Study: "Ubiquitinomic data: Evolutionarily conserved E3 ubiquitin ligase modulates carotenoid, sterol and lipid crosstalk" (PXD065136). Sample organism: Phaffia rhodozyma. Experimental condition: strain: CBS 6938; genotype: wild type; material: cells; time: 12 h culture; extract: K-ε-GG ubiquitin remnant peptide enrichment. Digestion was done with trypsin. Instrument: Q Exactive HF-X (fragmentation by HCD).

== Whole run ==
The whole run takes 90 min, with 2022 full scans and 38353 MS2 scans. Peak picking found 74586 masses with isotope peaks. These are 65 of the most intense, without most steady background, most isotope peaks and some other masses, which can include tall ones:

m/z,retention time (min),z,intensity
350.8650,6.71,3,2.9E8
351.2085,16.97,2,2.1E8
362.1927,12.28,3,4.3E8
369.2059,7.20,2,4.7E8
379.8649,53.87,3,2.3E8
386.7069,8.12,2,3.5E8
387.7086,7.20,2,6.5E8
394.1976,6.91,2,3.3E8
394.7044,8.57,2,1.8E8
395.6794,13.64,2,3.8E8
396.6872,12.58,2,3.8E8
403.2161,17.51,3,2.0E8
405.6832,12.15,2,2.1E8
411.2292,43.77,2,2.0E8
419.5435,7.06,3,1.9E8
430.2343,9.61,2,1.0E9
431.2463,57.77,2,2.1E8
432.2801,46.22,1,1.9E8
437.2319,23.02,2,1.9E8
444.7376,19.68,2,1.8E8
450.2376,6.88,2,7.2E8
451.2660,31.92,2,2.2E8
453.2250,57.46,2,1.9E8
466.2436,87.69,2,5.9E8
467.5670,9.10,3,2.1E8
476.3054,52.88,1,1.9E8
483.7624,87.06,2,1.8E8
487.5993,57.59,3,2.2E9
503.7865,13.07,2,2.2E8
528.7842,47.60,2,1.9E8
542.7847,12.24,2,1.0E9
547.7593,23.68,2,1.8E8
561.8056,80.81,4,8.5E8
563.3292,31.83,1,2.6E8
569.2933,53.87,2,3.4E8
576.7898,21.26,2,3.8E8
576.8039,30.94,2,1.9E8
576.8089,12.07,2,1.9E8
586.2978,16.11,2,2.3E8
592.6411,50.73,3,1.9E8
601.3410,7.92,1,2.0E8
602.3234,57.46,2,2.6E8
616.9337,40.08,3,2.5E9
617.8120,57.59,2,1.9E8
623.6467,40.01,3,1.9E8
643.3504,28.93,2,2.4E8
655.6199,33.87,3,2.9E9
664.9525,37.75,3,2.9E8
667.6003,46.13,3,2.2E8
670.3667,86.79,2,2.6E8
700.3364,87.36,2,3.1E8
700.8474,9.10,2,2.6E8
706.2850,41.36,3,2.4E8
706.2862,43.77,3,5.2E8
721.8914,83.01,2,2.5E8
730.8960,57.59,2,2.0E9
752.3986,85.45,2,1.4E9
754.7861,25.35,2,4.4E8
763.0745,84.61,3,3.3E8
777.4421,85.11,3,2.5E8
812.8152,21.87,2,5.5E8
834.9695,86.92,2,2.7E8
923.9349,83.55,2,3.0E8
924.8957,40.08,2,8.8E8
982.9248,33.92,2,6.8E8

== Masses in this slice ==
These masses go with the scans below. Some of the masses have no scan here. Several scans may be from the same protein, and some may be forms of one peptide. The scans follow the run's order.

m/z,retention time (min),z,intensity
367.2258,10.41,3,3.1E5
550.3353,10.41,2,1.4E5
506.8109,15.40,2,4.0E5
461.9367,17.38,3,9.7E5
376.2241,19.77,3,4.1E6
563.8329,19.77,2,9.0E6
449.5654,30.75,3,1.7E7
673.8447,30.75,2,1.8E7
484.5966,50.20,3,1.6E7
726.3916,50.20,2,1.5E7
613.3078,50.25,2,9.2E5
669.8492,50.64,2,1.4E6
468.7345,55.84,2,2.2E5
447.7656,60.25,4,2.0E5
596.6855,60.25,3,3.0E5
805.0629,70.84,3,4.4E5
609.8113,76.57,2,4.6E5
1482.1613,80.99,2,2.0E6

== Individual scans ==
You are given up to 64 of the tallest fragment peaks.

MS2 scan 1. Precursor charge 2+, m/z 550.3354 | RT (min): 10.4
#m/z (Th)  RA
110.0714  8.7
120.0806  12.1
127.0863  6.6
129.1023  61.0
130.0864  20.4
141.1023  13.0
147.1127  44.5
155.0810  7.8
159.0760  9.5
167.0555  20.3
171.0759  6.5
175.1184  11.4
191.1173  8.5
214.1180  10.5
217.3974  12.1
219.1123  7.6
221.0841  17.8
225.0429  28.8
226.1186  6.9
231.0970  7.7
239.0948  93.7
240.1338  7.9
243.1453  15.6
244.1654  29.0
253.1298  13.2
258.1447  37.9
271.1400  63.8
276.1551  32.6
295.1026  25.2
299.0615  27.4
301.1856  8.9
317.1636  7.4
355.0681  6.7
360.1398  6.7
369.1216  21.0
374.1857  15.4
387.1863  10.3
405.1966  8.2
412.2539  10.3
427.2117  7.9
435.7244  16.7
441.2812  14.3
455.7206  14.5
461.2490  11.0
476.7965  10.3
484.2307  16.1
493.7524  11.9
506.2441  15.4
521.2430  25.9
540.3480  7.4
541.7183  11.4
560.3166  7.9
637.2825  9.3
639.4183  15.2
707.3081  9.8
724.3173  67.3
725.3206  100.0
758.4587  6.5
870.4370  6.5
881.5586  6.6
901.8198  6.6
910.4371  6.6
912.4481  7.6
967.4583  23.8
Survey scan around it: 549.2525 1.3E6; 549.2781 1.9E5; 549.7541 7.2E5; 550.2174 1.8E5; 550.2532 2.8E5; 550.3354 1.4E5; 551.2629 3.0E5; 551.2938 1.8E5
ID: FAK[GG]VKPAPK
Confidence in the match: firm, 99%
Assignments:
120.0806  immonium F
129.1023  y1-H2O
130.0864  y1-NH3
147.1127  y1
191.1173  a2
219.1123  b2
244.1654  y2
412.2539  y4
441.2812  y7 2+
461.2490  b3
476.7965  y8 2+
540.3480  y5
560.3166  b4
639.4183  y6
881.5586  y7

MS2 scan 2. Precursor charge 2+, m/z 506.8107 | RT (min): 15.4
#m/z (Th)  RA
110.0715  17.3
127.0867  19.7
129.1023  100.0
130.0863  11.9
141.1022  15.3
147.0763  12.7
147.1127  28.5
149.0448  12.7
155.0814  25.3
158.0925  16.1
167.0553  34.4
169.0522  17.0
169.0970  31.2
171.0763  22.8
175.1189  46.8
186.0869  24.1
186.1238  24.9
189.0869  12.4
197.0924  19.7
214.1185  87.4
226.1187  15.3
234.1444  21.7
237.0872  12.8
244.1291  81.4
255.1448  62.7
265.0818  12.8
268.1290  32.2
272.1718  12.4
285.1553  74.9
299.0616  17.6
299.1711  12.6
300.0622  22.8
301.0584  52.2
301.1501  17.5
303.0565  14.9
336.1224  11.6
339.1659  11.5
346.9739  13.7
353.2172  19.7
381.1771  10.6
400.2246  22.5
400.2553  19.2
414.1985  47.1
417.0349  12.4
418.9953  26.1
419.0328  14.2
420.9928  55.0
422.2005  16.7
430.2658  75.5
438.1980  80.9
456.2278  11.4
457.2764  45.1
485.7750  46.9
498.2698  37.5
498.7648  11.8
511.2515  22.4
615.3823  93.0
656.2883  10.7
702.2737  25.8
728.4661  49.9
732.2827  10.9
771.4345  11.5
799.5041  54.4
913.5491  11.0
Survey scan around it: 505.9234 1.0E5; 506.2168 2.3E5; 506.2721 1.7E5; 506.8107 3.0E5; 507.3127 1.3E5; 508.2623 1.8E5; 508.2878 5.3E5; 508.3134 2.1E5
ID: VNALGKPVSK
Confidence in the match: firm, 99%
Assignments:
129.1023  y1-H2O
130.0863  y1-NH3
147.1127  y1
186.1238  a2
197.0924  b2-NH3
214.1185  b2
234.1444  y2
268.1290  b3-NH3
285.1553  b3
299.1711  int(NAL)
400.2553  y8 2+
430.2658  y4
457.2764  y9 2+
615.3823  y6
728.4661  y7
799.5041  y8
913.5491  y9

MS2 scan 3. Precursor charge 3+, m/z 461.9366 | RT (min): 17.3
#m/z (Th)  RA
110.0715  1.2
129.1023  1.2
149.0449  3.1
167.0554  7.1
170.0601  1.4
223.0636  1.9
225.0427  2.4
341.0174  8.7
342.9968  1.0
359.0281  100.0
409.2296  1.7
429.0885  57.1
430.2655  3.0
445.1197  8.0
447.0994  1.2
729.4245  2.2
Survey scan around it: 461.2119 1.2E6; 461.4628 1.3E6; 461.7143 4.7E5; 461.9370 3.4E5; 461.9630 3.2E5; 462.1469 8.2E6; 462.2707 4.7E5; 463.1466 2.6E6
ID: EKVNALGK[GG]PVSK
Confidence in the match: tentative, 55%
Assignments:
129.1023  y1-H2O
430.2655  y4
729.4245  y6

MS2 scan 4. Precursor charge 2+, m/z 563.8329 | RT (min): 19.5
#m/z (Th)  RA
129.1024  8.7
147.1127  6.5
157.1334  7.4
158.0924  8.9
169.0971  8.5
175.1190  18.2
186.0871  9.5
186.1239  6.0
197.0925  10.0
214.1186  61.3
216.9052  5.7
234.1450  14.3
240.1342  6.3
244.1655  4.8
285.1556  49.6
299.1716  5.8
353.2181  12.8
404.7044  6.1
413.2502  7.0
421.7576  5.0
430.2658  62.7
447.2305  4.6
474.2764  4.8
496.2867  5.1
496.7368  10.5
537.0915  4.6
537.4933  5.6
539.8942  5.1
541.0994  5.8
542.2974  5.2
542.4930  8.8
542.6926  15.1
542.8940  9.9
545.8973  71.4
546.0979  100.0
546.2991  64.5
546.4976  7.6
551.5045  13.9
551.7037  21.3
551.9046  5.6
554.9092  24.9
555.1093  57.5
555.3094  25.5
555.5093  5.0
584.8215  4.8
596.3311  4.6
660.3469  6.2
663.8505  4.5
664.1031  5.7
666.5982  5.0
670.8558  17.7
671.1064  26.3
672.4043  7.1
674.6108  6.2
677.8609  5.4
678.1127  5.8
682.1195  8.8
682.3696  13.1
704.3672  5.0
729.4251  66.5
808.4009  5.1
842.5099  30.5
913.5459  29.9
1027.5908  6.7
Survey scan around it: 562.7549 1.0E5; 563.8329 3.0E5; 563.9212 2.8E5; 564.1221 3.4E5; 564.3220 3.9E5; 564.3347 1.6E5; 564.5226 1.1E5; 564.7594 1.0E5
Against scan 2, this peptide measures about 114.04 Da heavier. The peaks in common include scan 2's b2, b3, y1, y2 and y4. Shifted by that mass: that scan's y6 to 729.4251, y7 to 842.5099, y8 to 913.5459, y9 to 1027.5908.
ID: VNALGK[GG]PVSK
Confidence in the match: firm, 99%
Assignments:
129.1024  y1-H2O
147.1127  y1
186.1239  a2
197.0925  b2-NH3
214.1186  b2
234.1450  y2
285.1556  b3
299.1716  int(NAL)
413.2502  int(LGK[GG])
421.7576  y7 2+
430.2658  y4
496.2867  int(GK[GG]PV)
672.4043  y5
729.4251  y6
842.5099  y7
913.5459  y8
1027.5908  y9

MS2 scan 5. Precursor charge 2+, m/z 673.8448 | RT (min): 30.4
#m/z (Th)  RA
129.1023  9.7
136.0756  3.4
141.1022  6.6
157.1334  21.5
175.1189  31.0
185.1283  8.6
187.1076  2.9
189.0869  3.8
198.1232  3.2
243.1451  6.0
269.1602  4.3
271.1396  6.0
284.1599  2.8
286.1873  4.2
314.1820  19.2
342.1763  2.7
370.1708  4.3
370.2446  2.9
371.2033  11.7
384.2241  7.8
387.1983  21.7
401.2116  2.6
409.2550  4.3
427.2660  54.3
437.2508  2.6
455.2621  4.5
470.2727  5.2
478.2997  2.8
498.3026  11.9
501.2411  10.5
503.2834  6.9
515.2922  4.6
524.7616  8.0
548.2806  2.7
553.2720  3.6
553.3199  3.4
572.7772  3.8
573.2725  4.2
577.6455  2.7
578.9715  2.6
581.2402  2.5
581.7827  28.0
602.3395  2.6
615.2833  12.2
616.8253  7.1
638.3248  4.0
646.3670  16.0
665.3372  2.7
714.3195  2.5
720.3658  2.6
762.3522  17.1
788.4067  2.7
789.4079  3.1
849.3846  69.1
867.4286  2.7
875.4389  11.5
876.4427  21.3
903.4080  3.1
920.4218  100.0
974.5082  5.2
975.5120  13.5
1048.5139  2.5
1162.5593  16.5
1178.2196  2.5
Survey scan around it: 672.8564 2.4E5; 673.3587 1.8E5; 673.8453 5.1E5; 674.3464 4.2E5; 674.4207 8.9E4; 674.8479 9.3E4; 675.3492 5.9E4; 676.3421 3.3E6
ID: ALK[GG]ASFNNPDR
Confidence in the match: firm, 99%
Assignments:
157.1334  a2
175.1189  y1
185.1283  b2
286.1873  int(K[GG]A-CO)
314.1820  int(K[GG]A)
370.1708  y3-NH3
387.1983  y3
401.2116  int(K[GG]AS)
409.2550  b3-H2O
427.2660  b3
498.3026  b4
501.2411  y4
548.2806  int(K[GG]ASF)
572.7772  y9-H2O 2+
573.2725  y9-NH3 2+
581.7827  y9 2+
615.2833  y5
638.3248  y10 2+
762.3522  y6
849.3846  y7
920.4218  y8
1162.5593  y9

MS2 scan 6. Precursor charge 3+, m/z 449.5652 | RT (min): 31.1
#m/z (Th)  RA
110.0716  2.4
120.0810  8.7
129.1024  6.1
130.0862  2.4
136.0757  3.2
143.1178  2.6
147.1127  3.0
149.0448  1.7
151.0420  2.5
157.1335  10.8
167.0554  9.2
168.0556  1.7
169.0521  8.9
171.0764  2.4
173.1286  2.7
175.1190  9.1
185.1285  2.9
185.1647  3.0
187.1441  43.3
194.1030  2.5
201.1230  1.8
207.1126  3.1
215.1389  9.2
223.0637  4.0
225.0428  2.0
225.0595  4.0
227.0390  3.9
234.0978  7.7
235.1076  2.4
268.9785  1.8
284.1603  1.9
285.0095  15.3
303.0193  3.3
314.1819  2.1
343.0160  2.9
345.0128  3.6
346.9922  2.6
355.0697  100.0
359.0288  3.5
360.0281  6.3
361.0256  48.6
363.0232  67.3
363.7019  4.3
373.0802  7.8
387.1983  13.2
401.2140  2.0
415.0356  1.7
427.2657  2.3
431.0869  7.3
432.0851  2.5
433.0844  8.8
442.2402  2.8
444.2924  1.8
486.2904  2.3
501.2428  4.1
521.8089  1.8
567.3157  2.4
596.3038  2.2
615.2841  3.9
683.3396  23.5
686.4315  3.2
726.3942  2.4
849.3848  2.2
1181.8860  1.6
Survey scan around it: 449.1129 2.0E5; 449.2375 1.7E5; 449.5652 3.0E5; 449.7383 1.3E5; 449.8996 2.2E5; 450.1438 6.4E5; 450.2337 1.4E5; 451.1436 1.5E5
The same neutral mass as scan 5, in a different charge state. The peaks in common include that scan's b2, b3, y1, y3, y4, y5 and y7.
ID: ALK[GG]ASFNNPDR
Confidence in the match: good, 90%
Assignments:
120.0810  immonium F
157.1335  a2
175.1190  y1
185.1285  b2
194.1030  y3 2+
387.1983  y3
427.2657  b3
501.2428  y4
615.2841  y5
849.3848  y7

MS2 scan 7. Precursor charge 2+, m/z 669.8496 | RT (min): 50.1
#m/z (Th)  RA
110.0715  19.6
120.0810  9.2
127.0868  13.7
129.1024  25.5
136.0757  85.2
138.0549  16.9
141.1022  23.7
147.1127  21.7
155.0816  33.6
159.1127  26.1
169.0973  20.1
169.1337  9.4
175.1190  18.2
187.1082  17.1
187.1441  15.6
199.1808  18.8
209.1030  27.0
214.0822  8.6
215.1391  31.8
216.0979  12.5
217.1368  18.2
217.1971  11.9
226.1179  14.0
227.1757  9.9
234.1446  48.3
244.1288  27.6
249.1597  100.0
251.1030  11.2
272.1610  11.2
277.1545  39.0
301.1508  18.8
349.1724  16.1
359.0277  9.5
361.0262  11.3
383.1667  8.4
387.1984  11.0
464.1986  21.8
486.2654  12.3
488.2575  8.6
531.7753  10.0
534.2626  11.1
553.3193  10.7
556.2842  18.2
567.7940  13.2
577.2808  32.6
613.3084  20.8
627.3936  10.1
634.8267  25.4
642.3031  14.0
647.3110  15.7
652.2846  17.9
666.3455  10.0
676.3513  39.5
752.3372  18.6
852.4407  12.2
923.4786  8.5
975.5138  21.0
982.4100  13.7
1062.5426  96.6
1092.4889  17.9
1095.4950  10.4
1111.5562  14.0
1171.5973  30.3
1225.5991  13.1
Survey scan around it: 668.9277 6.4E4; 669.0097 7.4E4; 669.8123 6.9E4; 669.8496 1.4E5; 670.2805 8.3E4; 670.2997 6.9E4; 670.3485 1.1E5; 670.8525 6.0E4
ID: IYSGK[GG]VLDDSK
Confidence in the match: firm, 99%
Assignments:
129.1024  y1-H2O
136.0757  immonium Y
147.1127  y1
234.1446  y2
249.1597  a2
251.1030  int(YS)
277.1545  b2
349.1724  y3
387.1984  int(SGK[GG])
464.1986  y4
486.2654  int(SGK[GG]V)
488.2575  y8 2+
531.7753  y9 2+
577.2808  y5
613.3084  y10 2+
676.3513  y6
975.5138  y8
1062.5426  y9
1225.5991  y10

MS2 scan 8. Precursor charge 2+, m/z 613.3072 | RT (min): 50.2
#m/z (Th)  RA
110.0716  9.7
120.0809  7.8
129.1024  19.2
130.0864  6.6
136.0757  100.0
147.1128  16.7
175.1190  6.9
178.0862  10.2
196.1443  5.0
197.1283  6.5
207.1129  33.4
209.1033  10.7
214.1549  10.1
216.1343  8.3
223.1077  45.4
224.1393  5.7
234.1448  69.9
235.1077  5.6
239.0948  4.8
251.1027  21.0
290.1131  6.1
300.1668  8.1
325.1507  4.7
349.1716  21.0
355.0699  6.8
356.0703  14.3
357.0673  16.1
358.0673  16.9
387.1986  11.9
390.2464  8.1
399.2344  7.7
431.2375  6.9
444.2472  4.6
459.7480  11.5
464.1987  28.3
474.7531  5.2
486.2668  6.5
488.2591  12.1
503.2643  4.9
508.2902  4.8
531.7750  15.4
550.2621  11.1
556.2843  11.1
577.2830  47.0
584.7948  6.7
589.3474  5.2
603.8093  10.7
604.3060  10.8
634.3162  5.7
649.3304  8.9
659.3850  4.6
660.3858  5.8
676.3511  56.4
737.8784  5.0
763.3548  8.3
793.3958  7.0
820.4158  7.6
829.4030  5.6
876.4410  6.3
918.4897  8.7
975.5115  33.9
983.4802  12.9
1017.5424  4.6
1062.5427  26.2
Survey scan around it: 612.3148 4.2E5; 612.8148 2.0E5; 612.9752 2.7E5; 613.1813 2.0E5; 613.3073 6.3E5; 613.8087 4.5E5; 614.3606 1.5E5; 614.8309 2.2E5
Compared with scan 7, the neutral mass is about 113.08 Da lighter. Shared peaks include that scan's y3, y4, y5, y6, y8, y8 2+, y9 and y9 2+.
ID: YSGK[GG]VLDDSK
Confidence in the match: firm, 99%
Assignments:
129.1024  y1-H2O
130.0864  y1-NH3
136.0757  immonium Y
147.1128  y1
216.1343  y2-H2O
223.1077  a2
234.1448  y2
251.1027  b2
290.1131  b3-H2O
300.1668  int(GK[GG])
349.1716  y3
387.1986  int(SGK[GG])
399.2344  int(GK[GG]V)
459.7480  y7 2+
464.1987  y4
486.2668  int(SGK[GG]V)
488.2591  y8 2+
531.7750  y9 2+
550.2621  b4
577.2830  y5
604.3060  precursor-H2O 2+
649.3304  b5
676.3511  y6
918.4897  y7
975.5115  y8
1062.5427  y9

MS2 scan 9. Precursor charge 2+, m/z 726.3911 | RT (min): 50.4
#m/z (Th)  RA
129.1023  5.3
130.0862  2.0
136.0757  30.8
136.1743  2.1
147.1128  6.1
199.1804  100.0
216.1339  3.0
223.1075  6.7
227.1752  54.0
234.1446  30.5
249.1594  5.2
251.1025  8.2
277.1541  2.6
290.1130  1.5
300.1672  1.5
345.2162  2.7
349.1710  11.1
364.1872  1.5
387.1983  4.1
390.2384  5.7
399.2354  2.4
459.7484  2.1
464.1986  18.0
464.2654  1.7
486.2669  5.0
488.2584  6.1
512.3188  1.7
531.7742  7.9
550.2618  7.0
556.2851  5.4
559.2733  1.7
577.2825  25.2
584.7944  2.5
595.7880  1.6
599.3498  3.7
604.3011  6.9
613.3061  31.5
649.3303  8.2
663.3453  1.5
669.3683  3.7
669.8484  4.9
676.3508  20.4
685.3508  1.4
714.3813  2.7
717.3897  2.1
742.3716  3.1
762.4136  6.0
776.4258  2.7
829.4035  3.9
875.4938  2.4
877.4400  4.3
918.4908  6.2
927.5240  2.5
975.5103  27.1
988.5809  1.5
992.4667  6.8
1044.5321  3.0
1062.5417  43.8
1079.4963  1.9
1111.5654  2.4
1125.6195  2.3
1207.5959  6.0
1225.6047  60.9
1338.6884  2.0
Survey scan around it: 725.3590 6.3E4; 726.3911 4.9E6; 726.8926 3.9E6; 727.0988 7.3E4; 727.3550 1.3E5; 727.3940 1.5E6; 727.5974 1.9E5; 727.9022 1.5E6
Against scan 7, the neutral mass is about 113.08 Da heavier. Shared peaks include scan 7's y5, y6, y8, y8 2+, y9, y9 2+, y10 and y10 2+. Moved by the same mass: scan 7's b2 to 390.2384 (b3 here).
ID: LIYSGK[GG]VLDDSK
Confidence in the match: firm, 99%
Assignments:
129.1023  y1-H2O
130.0862  y1-NH3
136.0757  immonium Y
147.1128  y1
199.1804  a2
216.1339  y2-H2O
223.1075  int(YS-CO)
227.1752  b2
234.1446  y2
249.1594  int(IY-CO)
251.1025  int(YS)
277.1541  int(IY)
300.1672  int(GK[GG])
349.1710  y3
364.1872  int(IYS)
387.1983  int(SGK[GG])
390.2384  b3
399.2354  int(GK[GG]V)
459.7484  y7 2+
464.1986  y4
486.2669  int(SGK[GG]V)
488.2584  y8 2+
512.3188  int(GK[GG]VL)
531.7742  y9 2+
550.2618  int(YSGK[GG])
559.2733  y5-H2O
577.2825  y5
604.3011  y10-H2O 2+
613.3061  y10 2+
669.8484  y11 2+
676.3508  y6
717.3897  precursor-H2O 2+
776.4258  b6
875.4938  b7
918.4908  y7
975.5103  y8
988.5809  b8
1044.5321  y9-H2O
1062.5417  y9
1207.5959  y10-H2O
1225.6047  y10
1338.6884  y11

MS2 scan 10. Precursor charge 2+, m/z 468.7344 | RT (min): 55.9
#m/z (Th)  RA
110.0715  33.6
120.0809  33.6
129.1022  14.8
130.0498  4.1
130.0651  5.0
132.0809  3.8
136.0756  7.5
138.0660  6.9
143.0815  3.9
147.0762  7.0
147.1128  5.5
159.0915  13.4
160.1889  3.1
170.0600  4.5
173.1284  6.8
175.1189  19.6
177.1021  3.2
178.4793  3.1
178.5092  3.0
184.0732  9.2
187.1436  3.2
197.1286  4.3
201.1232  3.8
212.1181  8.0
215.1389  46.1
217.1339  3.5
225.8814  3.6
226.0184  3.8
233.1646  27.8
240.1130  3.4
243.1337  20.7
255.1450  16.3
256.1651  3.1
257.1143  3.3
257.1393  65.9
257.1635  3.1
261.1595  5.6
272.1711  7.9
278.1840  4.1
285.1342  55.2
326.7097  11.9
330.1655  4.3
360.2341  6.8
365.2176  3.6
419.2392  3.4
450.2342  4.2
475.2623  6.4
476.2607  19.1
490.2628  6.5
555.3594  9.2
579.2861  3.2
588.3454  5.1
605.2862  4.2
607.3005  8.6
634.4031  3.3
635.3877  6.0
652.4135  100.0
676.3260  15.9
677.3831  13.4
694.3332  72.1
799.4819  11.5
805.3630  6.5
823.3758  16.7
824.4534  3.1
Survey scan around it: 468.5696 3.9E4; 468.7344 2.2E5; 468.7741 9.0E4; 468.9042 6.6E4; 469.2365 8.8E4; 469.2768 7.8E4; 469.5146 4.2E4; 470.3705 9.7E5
ID: LESMGFPR
Confidence in the match: firm, 99%
Assignments:
120.0809  immonium F
175.1189  y1
215.1389  a2
243.1337  b2
255.1450  y2-NH3
272.1711  y2
330.1655  b3
419.2392  y3
476.2607  y4
607.3005  y5
676.3260  y6-H2O
694.3332  y6
805.3630  y7-H2O
823.3758  y7

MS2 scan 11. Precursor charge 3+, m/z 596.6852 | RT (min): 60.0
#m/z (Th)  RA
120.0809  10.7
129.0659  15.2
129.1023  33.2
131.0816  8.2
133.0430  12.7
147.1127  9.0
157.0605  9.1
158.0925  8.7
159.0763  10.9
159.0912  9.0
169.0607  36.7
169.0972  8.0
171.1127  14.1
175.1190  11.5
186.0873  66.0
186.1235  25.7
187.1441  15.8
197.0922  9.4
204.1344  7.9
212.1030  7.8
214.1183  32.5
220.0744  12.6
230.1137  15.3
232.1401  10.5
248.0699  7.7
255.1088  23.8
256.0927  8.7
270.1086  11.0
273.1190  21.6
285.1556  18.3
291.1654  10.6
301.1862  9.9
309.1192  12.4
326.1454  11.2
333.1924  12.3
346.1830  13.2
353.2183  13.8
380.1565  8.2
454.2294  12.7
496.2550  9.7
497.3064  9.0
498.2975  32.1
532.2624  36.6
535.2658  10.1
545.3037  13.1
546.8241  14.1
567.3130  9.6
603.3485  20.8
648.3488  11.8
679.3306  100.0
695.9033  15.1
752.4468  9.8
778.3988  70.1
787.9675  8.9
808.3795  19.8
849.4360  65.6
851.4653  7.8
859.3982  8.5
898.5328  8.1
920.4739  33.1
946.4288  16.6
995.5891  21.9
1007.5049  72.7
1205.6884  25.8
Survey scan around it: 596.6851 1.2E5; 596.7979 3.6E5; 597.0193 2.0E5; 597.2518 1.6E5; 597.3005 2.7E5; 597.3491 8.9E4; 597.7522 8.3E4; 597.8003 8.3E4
Against scan 4, this peptide measures about 661.38 Da heavier. Recurring here: that scan's b2, b3 and y1. Shifted by that mass, divided by the ion's charge: scan 4's y7 2+ to 752.4468 (y13 2+ here).
ID: VNALGKPVSK[GG]LIYSGK
Confidence in the match: firm, 99%
Assignments:
129.1023  y1-H2O
147.1127  y1
186.1235  a2
197.0922  b2-NH3
204.1344  y2
214.1183  b2
285.1556  b3
291.1654  y3
454.2294  y4
567.3130  y5
603.3485  y10 2+
695.9033  y12 2+
752.4468  y13 2+
787.9675  y14 2+
1205.6884  y10
Apparently also in the isolation window: GQSAAVFWNGR, charge 2, m/z 596.80; its peaks: y1 175.1190, b2 186.0873, y2 232.1401, b3 273.1190, y3 346.1830, y4 532.2624, y5 679.3306, y6 778.3988, y7 849.4360, y8 920.4739, y9 1007.5049

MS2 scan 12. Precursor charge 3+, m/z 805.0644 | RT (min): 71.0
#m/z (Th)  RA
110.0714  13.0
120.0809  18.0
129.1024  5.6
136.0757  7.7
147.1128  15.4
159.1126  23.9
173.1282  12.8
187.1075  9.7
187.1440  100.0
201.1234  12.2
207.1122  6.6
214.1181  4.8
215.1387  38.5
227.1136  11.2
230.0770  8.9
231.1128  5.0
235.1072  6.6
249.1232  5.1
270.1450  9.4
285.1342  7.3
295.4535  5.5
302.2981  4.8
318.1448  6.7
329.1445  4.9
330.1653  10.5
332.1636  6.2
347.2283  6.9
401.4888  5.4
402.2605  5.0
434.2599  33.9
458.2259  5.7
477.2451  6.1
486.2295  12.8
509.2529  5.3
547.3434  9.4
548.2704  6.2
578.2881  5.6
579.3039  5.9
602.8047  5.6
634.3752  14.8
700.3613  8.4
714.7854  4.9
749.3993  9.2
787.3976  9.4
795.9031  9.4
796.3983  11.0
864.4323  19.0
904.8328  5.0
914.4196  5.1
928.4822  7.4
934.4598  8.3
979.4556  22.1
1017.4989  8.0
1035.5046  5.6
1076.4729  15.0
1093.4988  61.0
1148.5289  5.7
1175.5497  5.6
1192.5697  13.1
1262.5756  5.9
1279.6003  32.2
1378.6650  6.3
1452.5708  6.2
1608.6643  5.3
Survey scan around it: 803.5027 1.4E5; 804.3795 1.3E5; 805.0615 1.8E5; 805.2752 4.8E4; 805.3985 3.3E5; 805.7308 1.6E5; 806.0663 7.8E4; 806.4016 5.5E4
ID: TLDQK[GG]SFTVSVNDDDSISTVK
Confidence in the match: firm, 99%
Assignments:
120.0809  immonium F
129.1024  y1-H2O
147.1128  y1
159.1126  int(VS-CO)
173.1282  int(TV-CO)
187.1075  int(VS)
187.1440  a2
201.1234  int(TV)
207.1122  int(SF-CO)
214.1181  int(VN)
215.1387  b2
230.0770  int(ND)
231.1128  int(FT-H2O)
235.1072  int(SF)
249.1232  int(FT)
329.1445  int(VND)
330.1653  b3
347.2283  y3
434.2599  y4
458.2259  b4
477.2451  int(K[GG]SF)
486.2295  int(DQK[GG])
509.2529  b8-H2O 2+
547.3434  y5
578.2881  int(K[GG]SFT)
634.3752  y6
700.3613  b5
749.3993  y7
787.3976  b6
864.4323  y8
934.4598  b7
979.4556  y9
1017.4989  b8-H2O
1035.5046  b8
1076.4729  y10-NH3
1093.4988  y10
1175.5497  y11-NH3
1192.5697  y11
1262.5756  y12-NH3
1279.6003  y12
1378.6650  y13

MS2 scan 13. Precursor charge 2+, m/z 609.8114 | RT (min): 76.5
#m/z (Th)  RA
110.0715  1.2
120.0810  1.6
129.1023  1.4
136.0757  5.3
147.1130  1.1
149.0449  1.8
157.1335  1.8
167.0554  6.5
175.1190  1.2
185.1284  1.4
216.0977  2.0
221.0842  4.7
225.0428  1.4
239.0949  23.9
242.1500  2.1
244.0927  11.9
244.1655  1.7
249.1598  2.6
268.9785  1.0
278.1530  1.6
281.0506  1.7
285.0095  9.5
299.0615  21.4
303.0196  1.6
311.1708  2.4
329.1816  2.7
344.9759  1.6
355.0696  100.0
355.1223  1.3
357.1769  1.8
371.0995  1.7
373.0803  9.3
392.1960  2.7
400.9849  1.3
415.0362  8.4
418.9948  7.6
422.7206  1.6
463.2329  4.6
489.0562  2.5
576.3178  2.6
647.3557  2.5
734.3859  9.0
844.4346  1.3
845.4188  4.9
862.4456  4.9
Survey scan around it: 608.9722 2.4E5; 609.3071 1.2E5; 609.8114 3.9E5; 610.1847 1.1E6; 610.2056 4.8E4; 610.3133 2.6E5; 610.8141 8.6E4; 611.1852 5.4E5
ID: GDALQSAIANMK
Confidence in the match: firm, 99%
Assignments:
129.1023  y1-H2O
147.1130  y1
216.0977  a3
244.0927  b3
278.1530  y2
329.1816  a4
357.1769  b4
392.1960  y3
422.7206  y8-H2O 2+
463.2329  y4
576.3178  y5
647.3557  y6
734.3859  y7
844.4346  y8-H2O
845.4188  y8-NH3
862.4456  y8

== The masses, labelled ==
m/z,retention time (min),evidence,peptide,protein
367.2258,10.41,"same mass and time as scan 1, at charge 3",FAK[GG]VKPAPK,UV excision repair protein RAD23 (A0A0F7SH83)
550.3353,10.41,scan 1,FAK[GG]VKPAPK,UV excision repair protein RAD23 (A0A0F7SH83)
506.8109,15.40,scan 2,VNALGKPVSK,UV excision repair protein RAD23 (A0A0F7SH83)
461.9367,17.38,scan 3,EKVNALGK[GG]PVSK (uncertain),"UV excision repair protein RAD23 (A0A0F7SH83), if the peptide is right"
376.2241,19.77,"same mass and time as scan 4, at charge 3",VNALGK[GG]PVSK,UV excision repair protein RAD23 (A0A0F7SH83)
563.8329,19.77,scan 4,VNALGK[GG]PVSK,UV excision repair protein RAD23 (A0A0F7SH83)
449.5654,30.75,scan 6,ALK[GG]ASFNNPDR,UV excision repair protein RAD23 (A0A0F7SH83)
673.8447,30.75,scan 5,ALK[GG]ASFNNPDR,UV excision repair protein RAD23 (A0A0F7SH83)
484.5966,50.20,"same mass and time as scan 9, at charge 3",LIYSGK[GG]VLDDSK,UV excision repair protein RAD23 (A0A0F7SH83)
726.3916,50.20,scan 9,LIYSGK[GG]VLDDSK,UV excision repair protein RAD23 (A0A0F7SH83)
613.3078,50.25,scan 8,YSGK[GG]VLDDSK,UV excision repair protein RAD23 (A0A0F7SH83)
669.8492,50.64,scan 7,IYSGK[GG]VLDDSK,UV excision repair protein RAD23 (A0A0F7SH83)
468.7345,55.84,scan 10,LESMGFPR,UV excision repair protein RAD23 (A0A0F7SH83)
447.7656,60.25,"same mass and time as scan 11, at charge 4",VNALGKPVSK[GG]LIYSGK,UV excision repair protein RAD23 (A0A0F7SH83)
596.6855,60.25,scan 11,VNALGKPVSK[GG]LIYSGK,UV excision repair protein RAD23 (A0A0F7SH83)
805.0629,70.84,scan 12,TLDQK[GG]SFTVSVNDDDSISTVK,UV excision repair protein RAD23 (A0A0F7SH83)
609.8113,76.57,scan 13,GDALQSAIANMK,UV excision repair protein RAD23 (A0A0F7SH83)
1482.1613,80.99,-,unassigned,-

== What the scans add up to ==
- Scans 1, 2, 4, 5, 6, 7, 8, 9, 10, 11, 12 and 13: 10 peptides of UV excision repair protein RAD23 (A0A0F7SH83, Phaffia rhodozyma). These scans cover residues 9-29, 32-53, 70-78, 146-157, 169-179 and 378-385 of its 415 residues. Scan 3 may belong here too.